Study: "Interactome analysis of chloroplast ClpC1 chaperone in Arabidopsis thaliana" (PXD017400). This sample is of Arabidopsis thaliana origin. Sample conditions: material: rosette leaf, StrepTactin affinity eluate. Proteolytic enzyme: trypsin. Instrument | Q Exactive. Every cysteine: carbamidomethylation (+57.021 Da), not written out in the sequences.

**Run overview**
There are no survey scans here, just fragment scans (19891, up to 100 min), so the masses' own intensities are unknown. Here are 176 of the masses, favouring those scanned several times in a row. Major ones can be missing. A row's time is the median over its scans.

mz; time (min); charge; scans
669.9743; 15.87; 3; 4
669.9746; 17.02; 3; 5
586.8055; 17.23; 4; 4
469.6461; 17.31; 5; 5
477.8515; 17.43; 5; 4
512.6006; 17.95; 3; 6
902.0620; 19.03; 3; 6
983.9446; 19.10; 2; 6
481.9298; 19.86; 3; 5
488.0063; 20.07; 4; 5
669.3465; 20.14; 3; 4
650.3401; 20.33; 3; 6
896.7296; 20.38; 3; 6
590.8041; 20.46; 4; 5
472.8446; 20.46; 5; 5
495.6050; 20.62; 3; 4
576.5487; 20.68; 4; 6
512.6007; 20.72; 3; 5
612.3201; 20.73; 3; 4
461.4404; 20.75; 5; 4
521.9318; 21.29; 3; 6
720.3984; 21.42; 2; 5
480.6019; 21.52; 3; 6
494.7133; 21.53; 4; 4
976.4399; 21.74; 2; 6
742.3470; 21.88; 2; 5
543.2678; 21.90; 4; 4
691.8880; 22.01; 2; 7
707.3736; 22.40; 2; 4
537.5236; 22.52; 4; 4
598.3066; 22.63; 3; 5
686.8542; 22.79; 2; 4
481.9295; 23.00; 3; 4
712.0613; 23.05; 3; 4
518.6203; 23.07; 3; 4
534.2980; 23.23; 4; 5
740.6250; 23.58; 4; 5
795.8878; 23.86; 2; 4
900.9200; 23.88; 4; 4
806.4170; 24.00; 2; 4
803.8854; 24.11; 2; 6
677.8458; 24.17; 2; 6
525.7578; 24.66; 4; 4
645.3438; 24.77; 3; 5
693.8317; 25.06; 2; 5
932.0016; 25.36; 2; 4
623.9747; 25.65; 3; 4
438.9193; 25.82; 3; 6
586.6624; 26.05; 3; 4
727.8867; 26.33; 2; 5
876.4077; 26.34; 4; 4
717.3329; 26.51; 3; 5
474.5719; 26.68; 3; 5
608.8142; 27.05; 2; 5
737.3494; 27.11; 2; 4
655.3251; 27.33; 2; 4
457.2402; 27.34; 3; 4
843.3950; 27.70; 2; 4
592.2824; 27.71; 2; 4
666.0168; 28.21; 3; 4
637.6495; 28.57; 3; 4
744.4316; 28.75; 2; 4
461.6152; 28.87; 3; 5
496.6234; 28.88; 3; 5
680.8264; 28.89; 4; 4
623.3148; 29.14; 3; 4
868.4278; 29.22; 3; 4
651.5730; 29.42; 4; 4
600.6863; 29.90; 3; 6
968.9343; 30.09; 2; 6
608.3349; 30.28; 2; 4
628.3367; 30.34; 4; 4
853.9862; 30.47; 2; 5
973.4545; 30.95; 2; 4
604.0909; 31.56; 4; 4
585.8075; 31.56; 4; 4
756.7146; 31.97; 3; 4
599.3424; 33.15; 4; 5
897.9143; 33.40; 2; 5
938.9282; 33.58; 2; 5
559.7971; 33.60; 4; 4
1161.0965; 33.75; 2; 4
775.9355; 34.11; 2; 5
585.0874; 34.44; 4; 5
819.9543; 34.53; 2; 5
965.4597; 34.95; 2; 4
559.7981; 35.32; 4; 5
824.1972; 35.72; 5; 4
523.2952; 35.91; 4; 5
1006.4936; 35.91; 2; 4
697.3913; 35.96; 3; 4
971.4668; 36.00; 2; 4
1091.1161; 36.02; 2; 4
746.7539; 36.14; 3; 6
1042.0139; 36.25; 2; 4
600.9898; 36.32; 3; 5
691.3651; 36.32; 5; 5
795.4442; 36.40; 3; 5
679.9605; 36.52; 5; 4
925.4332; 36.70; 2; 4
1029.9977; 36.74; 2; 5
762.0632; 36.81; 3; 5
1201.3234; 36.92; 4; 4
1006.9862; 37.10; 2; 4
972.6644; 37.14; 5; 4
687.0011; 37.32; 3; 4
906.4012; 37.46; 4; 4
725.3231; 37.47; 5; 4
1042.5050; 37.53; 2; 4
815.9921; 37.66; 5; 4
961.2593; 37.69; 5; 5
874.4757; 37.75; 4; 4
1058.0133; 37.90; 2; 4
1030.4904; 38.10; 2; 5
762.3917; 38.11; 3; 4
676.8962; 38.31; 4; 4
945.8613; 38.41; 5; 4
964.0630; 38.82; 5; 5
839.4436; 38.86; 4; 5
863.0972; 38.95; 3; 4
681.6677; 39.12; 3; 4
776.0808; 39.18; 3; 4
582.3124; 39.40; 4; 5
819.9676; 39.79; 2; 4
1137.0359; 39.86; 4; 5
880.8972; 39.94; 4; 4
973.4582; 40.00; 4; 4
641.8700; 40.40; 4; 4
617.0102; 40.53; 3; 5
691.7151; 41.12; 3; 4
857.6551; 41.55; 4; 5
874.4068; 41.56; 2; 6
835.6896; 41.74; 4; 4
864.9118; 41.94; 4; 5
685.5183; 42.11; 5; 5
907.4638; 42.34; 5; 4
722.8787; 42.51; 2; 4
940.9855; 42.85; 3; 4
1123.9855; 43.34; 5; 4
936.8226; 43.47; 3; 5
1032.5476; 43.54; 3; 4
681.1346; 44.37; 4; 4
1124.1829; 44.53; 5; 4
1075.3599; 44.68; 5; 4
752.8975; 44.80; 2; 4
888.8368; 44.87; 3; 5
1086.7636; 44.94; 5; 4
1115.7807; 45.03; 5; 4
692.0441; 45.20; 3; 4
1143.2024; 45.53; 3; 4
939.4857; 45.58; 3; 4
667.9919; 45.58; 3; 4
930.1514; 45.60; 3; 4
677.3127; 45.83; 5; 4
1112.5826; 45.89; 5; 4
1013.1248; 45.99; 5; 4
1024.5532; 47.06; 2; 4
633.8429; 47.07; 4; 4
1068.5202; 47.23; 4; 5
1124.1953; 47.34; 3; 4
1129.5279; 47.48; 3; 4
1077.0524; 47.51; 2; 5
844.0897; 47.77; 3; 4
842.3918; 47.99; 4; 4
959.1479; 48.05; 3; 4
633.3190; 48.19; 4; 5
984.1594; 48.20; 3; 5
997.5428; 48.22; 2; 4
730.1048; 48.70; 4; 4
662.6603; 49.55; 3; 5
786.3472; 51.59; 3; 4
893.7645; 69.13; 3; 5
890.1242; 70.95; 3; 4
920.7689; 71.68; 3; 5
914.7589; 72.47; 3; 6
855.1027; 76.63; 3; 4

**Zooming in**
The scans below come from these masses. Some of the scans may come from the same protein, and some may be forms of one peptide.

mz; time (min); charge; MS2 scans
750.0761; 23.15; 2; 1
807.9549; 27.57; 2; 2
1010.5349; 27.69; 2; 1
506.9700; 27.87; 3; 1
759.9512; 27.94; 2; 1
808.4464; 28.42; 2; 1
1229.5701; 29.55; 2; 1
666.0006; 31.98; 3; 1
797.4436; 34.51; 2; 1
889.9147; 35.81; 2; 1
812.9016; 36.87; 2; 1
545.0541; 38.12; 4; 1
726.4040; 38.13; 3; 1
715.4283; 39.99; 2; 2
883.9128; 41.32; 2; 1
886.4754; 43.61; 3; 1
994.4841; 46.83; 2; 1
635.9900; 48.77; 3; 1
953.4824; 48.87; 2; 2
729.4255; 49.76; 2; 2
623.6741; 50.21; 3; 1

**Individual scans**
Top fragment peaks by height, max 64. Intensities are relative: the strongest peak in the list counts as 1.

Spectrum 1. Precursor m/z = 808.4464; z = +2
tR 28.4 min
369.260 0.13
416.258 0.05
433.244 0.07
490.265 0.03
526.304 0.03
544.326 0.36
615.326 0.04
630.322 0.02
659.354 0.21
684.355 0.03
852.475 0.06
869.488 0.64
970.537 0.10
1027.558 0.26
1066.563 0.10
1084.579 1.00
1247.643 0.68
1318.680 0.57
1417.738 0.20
Peaks accounted for:
m/z 433.244: internal-VVAY
m/z 544.326: y4+
m/z 615.326: y11-H2O++
m/z 659.354: y5+
m/z 869.488: y7+
m/z 970.537: y8+
m/z 1027.558: y9+
m/z 1066.563: y10-H2O+
m/z 1084.579: y10+
m/z 1247.643: y11+
m/z 1318.680: y12+
m/z 1417.738: y13+
Proposed sequence: VVVAYGGTPIN[Deamidated]QQLR (near certain, 98%)

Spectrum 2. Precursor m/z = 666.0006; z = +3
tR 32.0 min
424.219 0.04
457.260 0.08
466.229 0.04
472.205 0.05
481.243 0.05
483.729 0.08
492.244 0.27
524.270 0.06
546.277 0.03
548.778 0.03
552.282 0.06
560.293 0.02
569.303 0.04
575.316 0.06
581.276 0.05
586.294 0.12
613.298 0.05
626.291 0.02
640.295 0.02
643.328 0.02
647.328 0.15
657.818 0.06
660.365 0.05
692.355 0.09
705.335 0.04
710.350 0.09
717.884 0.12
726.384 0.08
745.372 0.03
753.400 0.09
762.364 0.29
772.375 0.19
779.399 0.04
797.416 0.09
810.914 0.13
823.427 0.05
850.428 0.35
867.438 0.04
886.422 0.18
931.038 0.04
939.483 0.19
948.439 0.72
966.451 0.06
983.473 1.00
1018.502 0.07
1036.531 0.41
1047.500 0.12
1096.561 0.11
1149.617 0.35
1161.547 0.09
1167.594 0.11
Peaks accounted for:
m/z 575.316: y12++
m/z 660.365: y14++
m/z 692.355: y7+
m/z 717.884: y15++
m/z 745.372: y8-H2O+
m/z 753.400: y16++
m/z 810.914: y17++
m/z 850.428: y9+
m/z 867.438: y18++
m/z 1018.502: y11-H2O+
m/z 1036.531: y11+
m/z 1047.500: b10+
m/z 1149.617: y12+
Proposed sequence: FDIDAN[Deamidated]GILSVSASDKGTGK (near certain, 98%)

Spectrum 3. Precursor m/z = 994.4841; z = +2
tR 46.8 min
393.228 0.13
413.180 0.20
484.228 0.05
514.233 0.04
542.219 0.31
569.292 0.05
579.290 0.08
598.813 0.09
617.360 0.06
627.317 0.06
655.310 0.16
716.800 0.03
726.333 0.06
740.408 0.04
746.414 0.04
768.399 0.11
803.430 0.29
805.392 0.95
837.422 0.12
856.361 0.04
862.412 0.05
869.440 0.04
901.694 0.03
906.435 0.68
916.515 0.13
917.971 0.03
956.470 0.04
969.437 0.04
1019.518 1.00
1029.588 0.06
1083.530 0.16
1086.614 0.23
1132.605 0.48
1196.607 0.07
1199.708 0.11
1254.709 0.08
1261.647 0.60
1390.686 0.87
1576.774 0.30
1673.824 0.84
Peaks accounted for:
m/z 393.228: y3+
m/z 579.290: y5+
m/z 655.310: internal-PWEEI
m/z 768.399: internal-PWEEIL
m/z 805.392: y7+
m/z 837.422: y14++
m/z 856.361: b7+
m/z 906.435: y8+
m/z 969.437: b8+
m/z 1019.518: y9+
m/z 1132.605: y10+
m/z 1261.647: y11+
m/z 1390.686: y12+
m/z 1576.774: y13+
m/z 1673.824: y14+
Proposed sequence: GWAPWEEILTPEADFAR (near certain, 99%)

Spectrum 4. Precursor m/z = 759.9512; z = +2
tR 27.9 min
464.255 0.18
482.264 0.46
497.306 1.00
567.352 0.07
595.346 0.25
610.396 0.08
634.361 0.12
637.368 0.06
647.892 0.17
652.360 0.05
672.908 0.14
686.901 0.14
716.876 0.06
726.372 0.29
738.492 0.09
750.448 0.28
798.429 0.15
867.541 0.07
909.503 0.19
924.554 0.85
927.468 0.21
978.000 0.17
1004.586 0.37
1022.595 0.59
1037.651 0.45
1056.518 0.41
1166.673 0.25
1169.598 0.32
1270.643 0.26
Peaks accounted for:
m/z 464.255: b4-H2O+
m/z 482.264: b4+
m/z 497.306: y5+
m/z 567.352: a5+
m/z 595.346: b5+
m/z 610.396: y6+
m/z 634.361: b6-H2O+
m/z 637.368: b12++
m/z 647.892: y12++
m/z 652.360: b6+
m/z 686.901: b13++
m/z 738.492: y7+
m/z 867.541: y8+
m/z 909.503: b8+
m/z 924.554: y9+
m/z 1004.586: b9-H2O+
m/z 1022.595: b9+
m/z 1037.651: y10+
m/z 1166.673: y11+
Proposed sequence: [Gln->pyro-Glu]-QLKELGEKIPGPVK (near certain, 99%)

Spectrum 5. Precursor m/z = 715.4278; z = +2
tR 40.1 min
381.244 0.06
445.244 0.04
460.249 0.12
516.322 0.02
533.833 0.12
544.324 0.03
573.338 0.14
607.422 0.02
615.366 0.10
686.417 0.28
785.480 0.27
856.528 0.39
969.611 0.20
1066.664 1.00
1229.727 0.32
Peaks accounted for:
m/z 445.244: internal-YPLA
m/z 460.249: y4+
m/z 533.833: y10++
m/z 573.338: y5+
m/z 607.422: internal-PLAVIL
m/z 615.366: y11++
m/z 686.417: y6+
m/z 785.480: y7+
m/z 856.528: y8+
m/z 969.611: y9+
m/z 1066.664: y10+
m/z 1229.727: y11+
Proposed sequence: TVYPLAVILSPTR (near certain, 99%)

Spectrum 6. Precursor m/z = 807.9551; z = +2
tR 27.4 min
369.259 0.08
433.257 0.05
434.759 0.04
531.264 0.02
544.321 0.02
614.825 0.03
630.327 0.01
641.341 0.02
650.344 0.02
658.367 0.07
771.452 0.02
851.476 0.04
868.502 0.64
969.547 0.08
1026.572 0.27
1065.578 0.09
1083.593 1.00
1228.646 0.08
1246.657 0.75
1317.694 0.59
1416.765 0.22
Against scan 1, the neutral mass is about 0.98 Da lighter. Recurring here: scan 1's y4+. Moved by the same mass: that scan's y5+ to 658.367, y7+ to 868.502, y8+ to 969.547, y9+ to 1026.572, y10+ to 1083.593.
Peaks accounted for:
m/z 434.759: y7++
m/z 544.321: y4+
m/z 614.825: y11-H2O++
m/z 641.341: y5-NH3+
m/z 650.344: y12-H2O++
m/z 658.367: y5+
m/z 771.452: y6+
m/z 851.476: y7-NH3+
m/z 868.502: y7+
m/z 969.547: y8+
m/z 1026.572: y9+
m/z 1065.578: y10-H2O+
m/z 1083.593: y10+
m/z 1228.646: y11-H2O+
m/z 1246.657: y11+
m/z 1317.694: y12+
m/z 1416.765: y13+
Proposed sequence: VVVAYGGTPINQQLR (near certain, 99%)

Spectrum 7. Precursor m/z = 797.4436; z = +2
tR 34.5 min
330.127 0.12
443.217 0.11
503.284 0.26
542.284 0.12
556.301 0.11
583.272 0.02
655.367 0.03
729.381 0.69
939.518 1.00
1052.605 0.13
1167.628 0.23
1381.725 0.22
Peaks accounted for:
m/z 443.217: internal-DVDL
m/z 503.284: y5+
m/z 542.284: b5+
m/z 583.272: internal-PEPTAS
m/z 655.367: b6+
m/z 729.381: y7+
m/z 939.518: y9+
m/z 1052.605: y10+
m/z 1167.628: y11+
m/z 1381.725: y13+
Proposed sequence: LVDVDLPIPEPTASK (very likely, 90%)

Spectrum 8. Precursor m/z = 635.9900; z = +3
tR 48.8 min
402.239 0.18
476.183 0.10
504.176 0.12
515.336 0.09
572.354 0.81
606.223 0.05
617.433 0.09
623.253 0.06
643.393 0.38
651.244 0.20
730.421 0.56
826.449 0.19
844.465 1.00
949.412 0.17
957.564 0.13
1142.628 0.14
Peaks accounted for:
m/z 504.176: b4+
m/z 515.336: y4+
m/z 572.354: y5+
m/z 623.253: a5+
m/z 643.393: y6+
m/z 651.244: b5+
m/z 730.421: y7+
m/z 826.449: y8-H2O+
m/z 844.465: y8+
m/z 949.412: b8+
m/z 957.564: y9+
m/z 1142.628: y11+
Proposed sequence: SDDWFLNALNSAGLLNR (near certain, 99%)

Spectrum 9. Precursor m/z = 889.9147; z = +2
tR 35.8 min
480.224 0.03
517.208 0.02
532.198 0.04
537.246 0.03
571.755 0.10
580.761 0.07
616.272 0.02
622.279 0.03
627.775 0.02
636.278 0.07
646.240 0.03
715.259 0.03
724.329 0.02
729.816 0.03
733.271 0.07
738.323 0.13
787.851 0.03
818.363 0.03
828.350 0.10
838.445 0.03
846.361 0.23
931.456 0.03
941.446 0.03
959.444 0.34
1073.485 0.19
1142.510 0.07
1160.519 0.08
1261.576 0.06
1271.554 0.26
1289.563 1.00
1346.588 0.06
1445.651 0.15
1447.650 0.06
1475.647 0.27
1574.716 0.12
Peaks accounted for: nothing assigned
Proposed sequence: no confident match

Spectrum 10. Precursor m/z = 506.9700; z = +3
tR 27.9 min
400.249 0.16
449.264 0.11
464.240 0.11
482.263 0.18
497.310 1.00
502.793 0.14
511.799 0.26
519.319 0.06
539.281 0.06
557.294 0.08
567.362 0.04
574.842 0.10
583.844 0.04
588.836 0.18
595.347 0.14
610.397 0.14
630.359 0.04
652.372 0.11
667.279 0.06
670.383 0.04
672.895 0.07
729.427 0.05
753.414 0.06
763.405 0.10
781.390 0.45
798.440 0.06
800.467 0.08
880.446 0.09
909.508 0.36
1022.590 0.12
The same neutral mass as scan 4, at another charge and at about the same time. Recurring here: scan 4's b4+, b5+, b6+, b8+, b9+, y5+ and y6+.
Peaks accounted for:
m/z 482.263: b4+
m/z 497.310: y5+
m/z 502.793: b9-H2O++
m/z 511.799: b9++
m/z 519.319: y10++
m/z 574.842: y11-H2O++
m/z 583.844: y11++
m/z 588.836: b11++
m/z 595.347: b5+
m/z 610.397: y6+
m/z 652.372: b6+
m/z 763.405: b7-H2O+
m/z 909.508: b8+
m/z 1022.590: b9+
Proposed sequence: [Gln->pyro-Glu]-QLKELGEKIPGPVK (near certain, 99%)

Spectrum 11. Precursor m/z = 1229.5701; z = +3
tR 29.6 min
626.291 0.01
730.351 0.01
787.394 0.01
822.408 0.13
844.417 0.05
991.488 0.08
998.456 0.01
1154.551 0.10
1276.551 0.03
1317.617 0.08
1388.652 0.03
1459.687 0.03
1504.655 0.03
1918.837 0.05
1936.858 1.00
Peaks accounted for:
m/z 1918.837: y15-H2O+
m/z 1936.858: b16+
Proposed sequence: VM[Oxidation]CDGTRCGLCLLVVWPSFFEEM[Oxidation]QRSFSSR (toss-up, 60%)

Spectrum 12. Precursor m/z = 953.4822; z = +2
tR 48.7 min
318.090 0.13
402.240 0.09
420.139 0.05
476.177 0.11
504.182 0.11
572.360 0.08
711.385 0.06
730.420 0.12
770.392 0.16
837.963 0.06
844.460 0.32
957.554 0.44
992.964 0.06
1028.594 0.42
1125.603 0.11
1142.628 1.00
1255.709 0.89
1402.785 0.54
The same neutral mass as scan 8, at another charge and at about the same time. Shared peaks include scan 8's b4+, y5+, y7+, y8+, y9+ and y11+.
Peaks accounted for:
m/z 318.090: b3+
m/z 402.240: y3+
m/z 476.177: a4+
m/z 504.182: b4+
m/z 572.360: y5+
m/z 730.420: y7+
m/z 844.460: y8+
m/z 957.554: y9+
m/z 1028.594: y10+
m/z 1125.603: y11-NH3+
m/z 1142.628: y11+
m/z 1255.709: y12+
m/z 1402.785: y13+
Proposed sequence: SDDWFLNALNSAGLLNR (near certain, 99%)

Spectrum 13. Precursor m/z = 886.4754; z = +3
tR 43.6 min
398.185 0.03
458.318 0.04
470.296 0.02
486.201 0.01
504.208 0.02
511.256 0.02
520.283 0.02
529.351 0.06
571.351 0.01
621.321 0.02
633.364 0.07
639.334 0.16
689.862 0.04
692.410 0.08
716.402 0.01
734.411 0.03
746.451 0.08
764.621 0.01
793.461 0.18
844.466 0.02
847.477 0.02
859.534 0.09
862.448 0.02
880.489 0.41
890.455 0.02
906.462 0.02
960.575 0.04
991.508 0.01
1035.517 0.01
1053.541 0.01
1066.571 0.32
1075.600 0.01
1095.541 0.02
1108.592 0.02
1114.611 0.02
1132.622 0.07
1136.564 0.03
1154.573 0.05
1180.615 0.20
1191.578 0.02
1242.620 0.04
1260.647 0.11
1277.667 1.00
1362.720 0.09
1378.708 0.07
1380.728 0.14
Peaks accounted for:
m/z 398.185: internal-PNW
m/z 458.318: y4+
m/z 470.296: internal-KDLI
m/z 529.351: y5+
m/z 633.364: b5+
m/z 639.334: y11++
m/z 689.862: y12++
m/z 692.410: y6+
m/z 746.451: b6+
m/z 793.461: y7+
m/z 859.534: b7+
m/z 880.489: y8+
m/z 960.575: b8+
m/z 1066.571: y9+
m/z 1075.600: b9+
m/z 1114.611: b10-H2O+
m/z 1132.622: b10+
m/z 1180.615: y10+
m/z 1260.647: y11-NH3+
m/z 1277.667: y11+
m/z 1362.720: b12-H2O+
m/z 1378.708: y12+
m/z 1380.728: b12+
Proposed sequence: IIYKDLITN[Deamidated]GFTPNWSTYAALVR (near certain, 98%)

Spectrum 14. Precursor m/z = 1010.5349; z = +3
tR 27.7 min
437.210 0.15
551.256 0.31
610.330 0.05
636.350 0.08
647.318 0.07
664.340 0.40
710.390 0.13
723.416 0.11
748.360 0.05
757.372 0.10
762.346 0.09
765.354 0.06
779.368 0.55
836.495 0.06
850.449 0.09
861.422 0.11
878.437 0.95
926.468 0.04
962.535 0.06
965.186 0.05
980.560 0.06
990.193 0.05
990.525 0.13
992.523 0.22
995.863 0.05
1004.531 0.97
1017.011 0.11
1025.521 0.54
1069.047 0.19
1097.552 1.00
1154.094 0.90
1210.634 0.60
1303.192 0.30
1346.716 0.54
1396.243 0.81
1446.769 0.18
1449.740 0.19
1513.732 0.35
Peaks accounted for: nothing assigned
Proposed sequence: not identified

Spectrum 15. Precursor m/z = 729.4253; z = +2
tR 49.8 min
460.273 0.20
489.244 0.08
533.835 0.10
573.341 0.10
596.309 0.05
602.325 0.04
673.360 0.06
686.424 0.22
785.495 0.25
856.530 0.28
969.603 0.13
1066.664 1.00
Compared with scan 5, this peptide measures about 27.99 Da heavier. Shared peaks include scan 5's y5+, y6+, y7+, y8+, y9+, y10+ and y10++.
Peaks accounted for:
m/z 489.244: b4+
m/z 533.835: y10++
m/z 573.341: y5+
m/z 602.325: b5+
m/z 673.360: b6+
m/z 686.424: y6+
m/z 785.495: y7+
m/z 856.530: y8+
m/z 969.603: y9+
m/z 1066.664: y10+
Proposed sequence: [Formyl]-TVYPLAVILSPTR (likely, 75%); or T[Formyl]VYPLAVILSPTR (long shot, 10%)
Too few site-determining ions to place the modification firmly.

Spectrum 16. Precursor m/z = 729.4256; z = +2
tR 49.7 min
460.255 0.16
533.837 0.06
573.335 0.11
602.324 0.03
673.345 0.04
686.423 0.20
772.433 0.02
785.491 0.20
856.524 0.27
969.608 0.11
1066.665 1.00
Relative to scan 5, the neutral mass is about 28.00 Da heavier. Recurring here: that scan's y4+, y5+, y6+, y7+, y8+, y9+, y10+ and y10++.
Peaks accounted for:
m/z 460.255: y4+
m/z 533.837: y10++
m/z 573.335: y5+
m/z 602.324: b5+
m/z 673.345: b6+
m/z 686.423: y6+
m/z 772.433: b7+
m/z 785.491: y7+
m/z 856.524: y8+
m/z 969.608: y9+
m/z 1066.665: y10+
Proposed sequence: [Formyl]-TVYPLAVILSPTR (likely, 65%); or T[Formyl]VYPLAVILSPTR (long shot, 20%)
Too few site-determining ions to place the modification firmly.

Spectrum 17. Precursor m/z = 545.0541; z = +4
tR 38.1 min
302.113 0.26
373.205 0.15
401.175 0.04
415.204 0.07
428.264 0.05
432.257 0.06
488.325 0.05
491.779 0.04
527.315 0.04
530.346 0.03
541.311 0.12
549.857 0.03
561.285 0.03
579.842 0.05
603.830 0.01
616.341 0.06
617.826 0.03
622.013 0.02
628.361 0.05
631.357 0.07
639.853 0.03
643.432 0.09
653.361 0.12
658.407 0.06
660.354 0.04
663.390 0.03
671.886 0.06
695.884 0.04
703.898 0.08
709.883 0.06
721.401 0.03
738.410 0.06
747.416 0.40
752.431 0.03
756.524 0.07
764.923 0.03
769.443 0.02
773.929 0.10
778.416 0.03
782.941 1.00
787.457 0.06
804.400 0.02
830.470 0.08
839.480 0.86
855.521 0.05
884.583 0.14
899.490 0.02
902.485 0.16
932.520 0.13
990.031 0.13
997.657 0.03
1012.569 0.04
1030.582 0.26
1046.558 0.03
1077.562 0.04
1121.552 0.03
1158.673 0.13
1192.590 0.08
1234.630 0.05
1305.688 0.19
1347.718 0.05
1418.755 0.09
Peaks accounted for:
m/z 302.113: internal-DW
m/z 579.842: y10++
m/z 622.013: y16+++
m/z 658.407: y6+
m/z 660.354: y17+++
m/z 695.884: b12++
m/z 703.898: y12++
m/z 738.410: y13-H2O++
m/z 747.416: y13++
m/z 769.443: y7-H2O+
m/z 773.929: y14-H2O++
m/z 782.941: y14++
m/z 787.457: y7+
m/z 830.470: y15-H2O++
m/z 839.480: y15++
m/z 902.485: y8+
m/z 932.520: y16++
m/z 990.031: y17++
m/z 1012.569: y9-H2O+
m/z 1030.582: y9+
m/z 1158.673: y10+
Proposed sequence: VVDWLASTFKKDEGIDLLK (near certain, 99%)

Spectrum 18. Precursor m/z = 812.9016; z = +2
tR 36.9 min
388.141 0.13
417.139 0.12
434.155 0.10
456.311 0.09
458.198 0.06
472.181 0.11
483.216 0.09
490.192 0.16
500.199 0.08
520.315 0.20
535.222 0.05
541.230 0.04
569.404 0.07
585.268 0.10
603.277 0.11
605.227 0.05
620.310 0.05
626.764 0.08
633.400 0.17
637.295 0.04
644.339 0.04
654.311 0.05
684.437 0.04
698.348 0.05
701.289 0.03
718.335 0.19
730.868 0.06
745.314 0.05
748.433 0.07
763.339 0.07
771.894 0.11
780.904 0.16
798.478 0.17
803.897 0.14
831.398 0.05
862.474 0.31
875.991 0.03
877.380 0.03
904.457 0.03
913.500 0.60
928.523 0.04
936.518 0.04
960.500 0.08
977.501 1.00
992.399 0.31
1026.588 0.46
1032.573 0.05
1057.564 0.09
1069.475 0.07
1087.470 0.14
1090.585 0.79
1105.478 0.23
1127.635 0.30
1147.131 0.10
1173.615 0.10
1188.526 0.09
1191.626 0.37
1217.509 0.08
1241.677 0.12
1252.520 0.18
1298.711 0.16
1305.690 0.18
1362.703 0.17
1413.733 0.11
Peaks accounted for: nothing assigned
Proposed sequence: unassigned

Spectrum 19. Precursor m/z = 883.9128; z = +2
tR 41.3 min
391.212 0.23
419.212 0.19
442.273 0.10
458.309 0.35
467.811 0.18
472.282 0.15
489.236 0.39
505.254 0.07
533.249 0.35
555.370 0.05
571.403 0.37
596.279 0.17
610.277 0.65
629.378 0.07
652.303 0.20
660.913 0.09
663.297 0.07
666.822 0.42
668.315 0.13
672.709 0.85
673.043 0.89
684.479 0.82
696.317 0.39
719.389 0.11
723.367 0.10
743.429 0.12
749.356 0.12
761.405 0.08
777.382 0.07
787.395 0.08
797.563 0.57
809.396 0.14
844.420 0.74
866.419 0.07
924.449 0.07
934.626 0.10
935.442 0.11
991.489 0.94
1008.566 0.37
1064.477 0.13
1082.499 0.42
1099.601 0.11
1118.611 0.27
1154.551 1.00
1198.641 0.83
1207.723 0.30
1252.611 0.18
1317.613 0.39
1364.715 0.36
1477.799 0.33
Peaks accounted for: nothing assigned
Proposed sequence: unknown

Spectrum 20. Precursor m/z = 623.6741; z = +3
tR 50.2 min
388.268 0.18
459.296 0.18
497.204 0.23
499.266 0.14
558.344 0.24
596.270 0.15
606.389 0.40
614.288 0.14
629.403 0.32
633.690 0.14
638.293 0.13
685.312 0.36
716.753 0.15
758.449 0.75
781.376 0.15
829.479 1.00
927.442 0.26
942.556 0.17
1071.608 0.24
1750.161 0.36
Peaks accounted for:
m/z 459.296: y5+
m/z 497.204: b5-H2O+
m/z 596.270: b6-H2O+
m/z 614.288: b6+
m/z 629.403: y7+
m/z 685.312: b7+
m/z 758.449: y8+
m/z 781.376: b8-NH3+
m/z 829.479: y9+
m/z 927.442: b9+
m/z 942.556: y10+
m/z 1071.608: y11+
Proposed sequence: EAQEGVAIEIAEAVAGALK (very likely, 90%)

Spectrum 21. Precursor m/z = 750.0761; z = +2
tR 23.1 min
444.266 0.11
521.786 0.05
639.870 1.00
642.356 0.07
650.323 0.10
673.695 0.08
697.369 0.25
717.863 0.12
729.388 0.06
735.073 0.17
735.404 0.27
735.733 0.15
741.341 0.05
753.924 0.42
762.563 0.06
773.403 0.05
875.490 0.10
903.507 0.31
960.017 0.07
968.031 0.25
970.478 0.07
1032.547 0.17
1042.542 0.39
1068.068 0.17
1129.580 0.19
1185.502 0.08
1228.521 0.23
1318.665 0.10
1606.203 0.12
Peaks accounted for: nothing assigned
Proposed sequence: none found

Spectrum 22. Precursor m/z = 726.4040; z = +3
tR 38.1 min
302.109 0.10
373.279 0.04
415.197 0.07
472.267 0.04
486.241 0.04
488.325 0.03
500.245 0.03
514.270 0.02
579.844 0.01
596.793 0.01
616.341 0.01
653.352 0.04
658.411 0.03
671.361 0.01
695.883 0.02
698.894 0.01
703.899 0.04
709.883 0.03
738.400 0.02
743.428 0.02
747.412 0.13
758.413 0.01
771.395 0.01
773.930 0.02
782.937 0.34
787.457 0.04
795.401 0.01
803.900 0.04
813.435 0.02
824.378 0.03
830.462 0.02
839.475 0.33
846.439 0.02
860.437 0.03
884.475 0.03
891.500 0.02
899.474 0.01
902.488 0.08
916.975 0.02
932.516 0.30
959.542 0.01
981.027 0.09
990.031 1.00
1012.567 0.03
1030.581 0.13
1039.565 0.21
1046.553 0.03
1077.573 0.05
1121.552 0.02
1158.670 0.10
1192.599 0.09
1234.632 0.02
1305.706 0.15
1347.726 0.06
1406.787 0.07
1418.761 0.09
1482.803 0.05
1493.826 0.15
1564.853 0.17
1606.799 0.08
The same neutral mass as scan 17, at another charge and at about the same time. Recurring here: that scan's y10+, y10++, y12++, y13++, y14++, y15++, y16++ and y17++.
Peaks accounted for:
m/z 373.279: y3+
m/z 415.197: internal-DWL
m/z 500.245: b4+
m/z 514.270: internal-VDWL
m/z 579.844: y10++
m/z 658.411: y6+
m/z 695.883: b12++
m/z 703.899: y12++
m/z 738.400: y13-H2O++
m/z 747.412: y13++
m/z 771.395: b7+
m/z 773.930: y14-H2O++
m/z 782.937: y14++
m/z 787.457: y7+
m/z 830.462: y15-H2O++
m/z 839.475: y15++
m/z 884.475: y8-H2O+
m/z 902.488: y8+
m/z 932.516: y16++
m/z 981.027: y17-H2O++
m/z 990.031: y17++
m/z 1012.567: y9-H2O+
m/z 1030.581: y9+
m/z 1039.565: y18++
m/z 1158.670: y10+
m/z 1406.787: y12+
m/z 1493.826: y13+
m/z 1564.853: y14+
Proposed sequence: VVDWLASTFKKDEGIDLLK (near certain, 99%)

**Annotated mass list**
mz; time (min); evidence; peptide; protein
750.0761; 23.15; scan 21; unknown; -
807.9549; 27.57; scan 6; VVVAYGGTPINQQLR; RH37
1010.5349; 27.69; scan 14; unknown; -
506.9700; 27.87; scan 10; [Gln->pyro-Glu]-QLKELGEKIPGPVK; HSP70-7
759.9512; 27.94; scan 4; [Gln->pyro-Glu]-QLKELGEKIPGPVK; HSP70-7
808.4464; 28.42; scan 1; VVVAYGGTPIN[Deamidated]QQLR; RH37
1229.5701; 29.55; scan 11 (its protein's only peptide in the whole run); VM[Oxidation]CDGTRCGLCLLVVWPSFFEEM[Oxidation]QRSFSSR (uncertain); hypothetical protein (A0A7G2FHR2), if the peptide is right (rests on one peptide)
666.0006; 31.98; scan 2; FDIDAN[Deamidated]GILSVSASDKGTGK; HSP70-7
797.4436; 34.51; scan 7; LVDVDLPIPEPTASK; P67
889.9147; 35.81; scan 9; unknown; -
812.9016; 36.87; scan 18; unknown; -
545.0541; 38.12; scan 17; VVDWLASTFKKDEGIDLLK; HSP70-7
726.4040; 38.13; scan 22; VVDWLASTFKKDEGIDLLK; HSP70-7
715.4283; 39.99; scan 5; TVYPLAVILSPTR; RH37
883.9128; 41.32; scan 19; unknown; -
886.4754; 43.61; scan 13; IIYKDLITN[Deamidated]GFTPNWSTYAALVR; P67
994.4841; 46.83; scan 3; GWAPWEEILTPEADFAR; PTAC10
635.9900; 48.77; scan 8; SDDWFLNALNSAGLLNR; PB1 domain-containing protein (A0A654EQW2)
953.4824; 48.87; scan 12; SDDWFLNALNSAGLLNR; PB1 domain-containing protein (A0A654EQW2)
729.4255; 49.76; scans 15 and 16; [Formyl]-TVYPLAVILSPTR (site uncertain); RH37
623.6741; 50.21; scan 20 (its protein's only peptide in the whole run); EAQEGVAIEIAEAVAGALK; PGDH2 (rests on one peptide)

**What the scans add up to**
- Scans 1, 5, 6, 15 and 16: 2 peptides of DEAD-box ATP-dependent RNA helicase 37 (RH37, Q84W89). These scans cover residues 235-247 and 268-282 of its 633 residues.
- Scans 2, 4, 10, 17 and 22: 3 peptides of Heat shock 70 kDa protein 7, chloroplastic (HSP70-7, Q9LTX9). These scans cover residues 307-325, 547-566 and 620-633 of its 718 residues.
- Scans 7 and 13: 2 peptides of Pentatricopeptide repeat-containing protein At4g16390, chloroplastic (P67, Q8GWE0). These scans cover residues 71-85 and 336-358 of its 702 residues.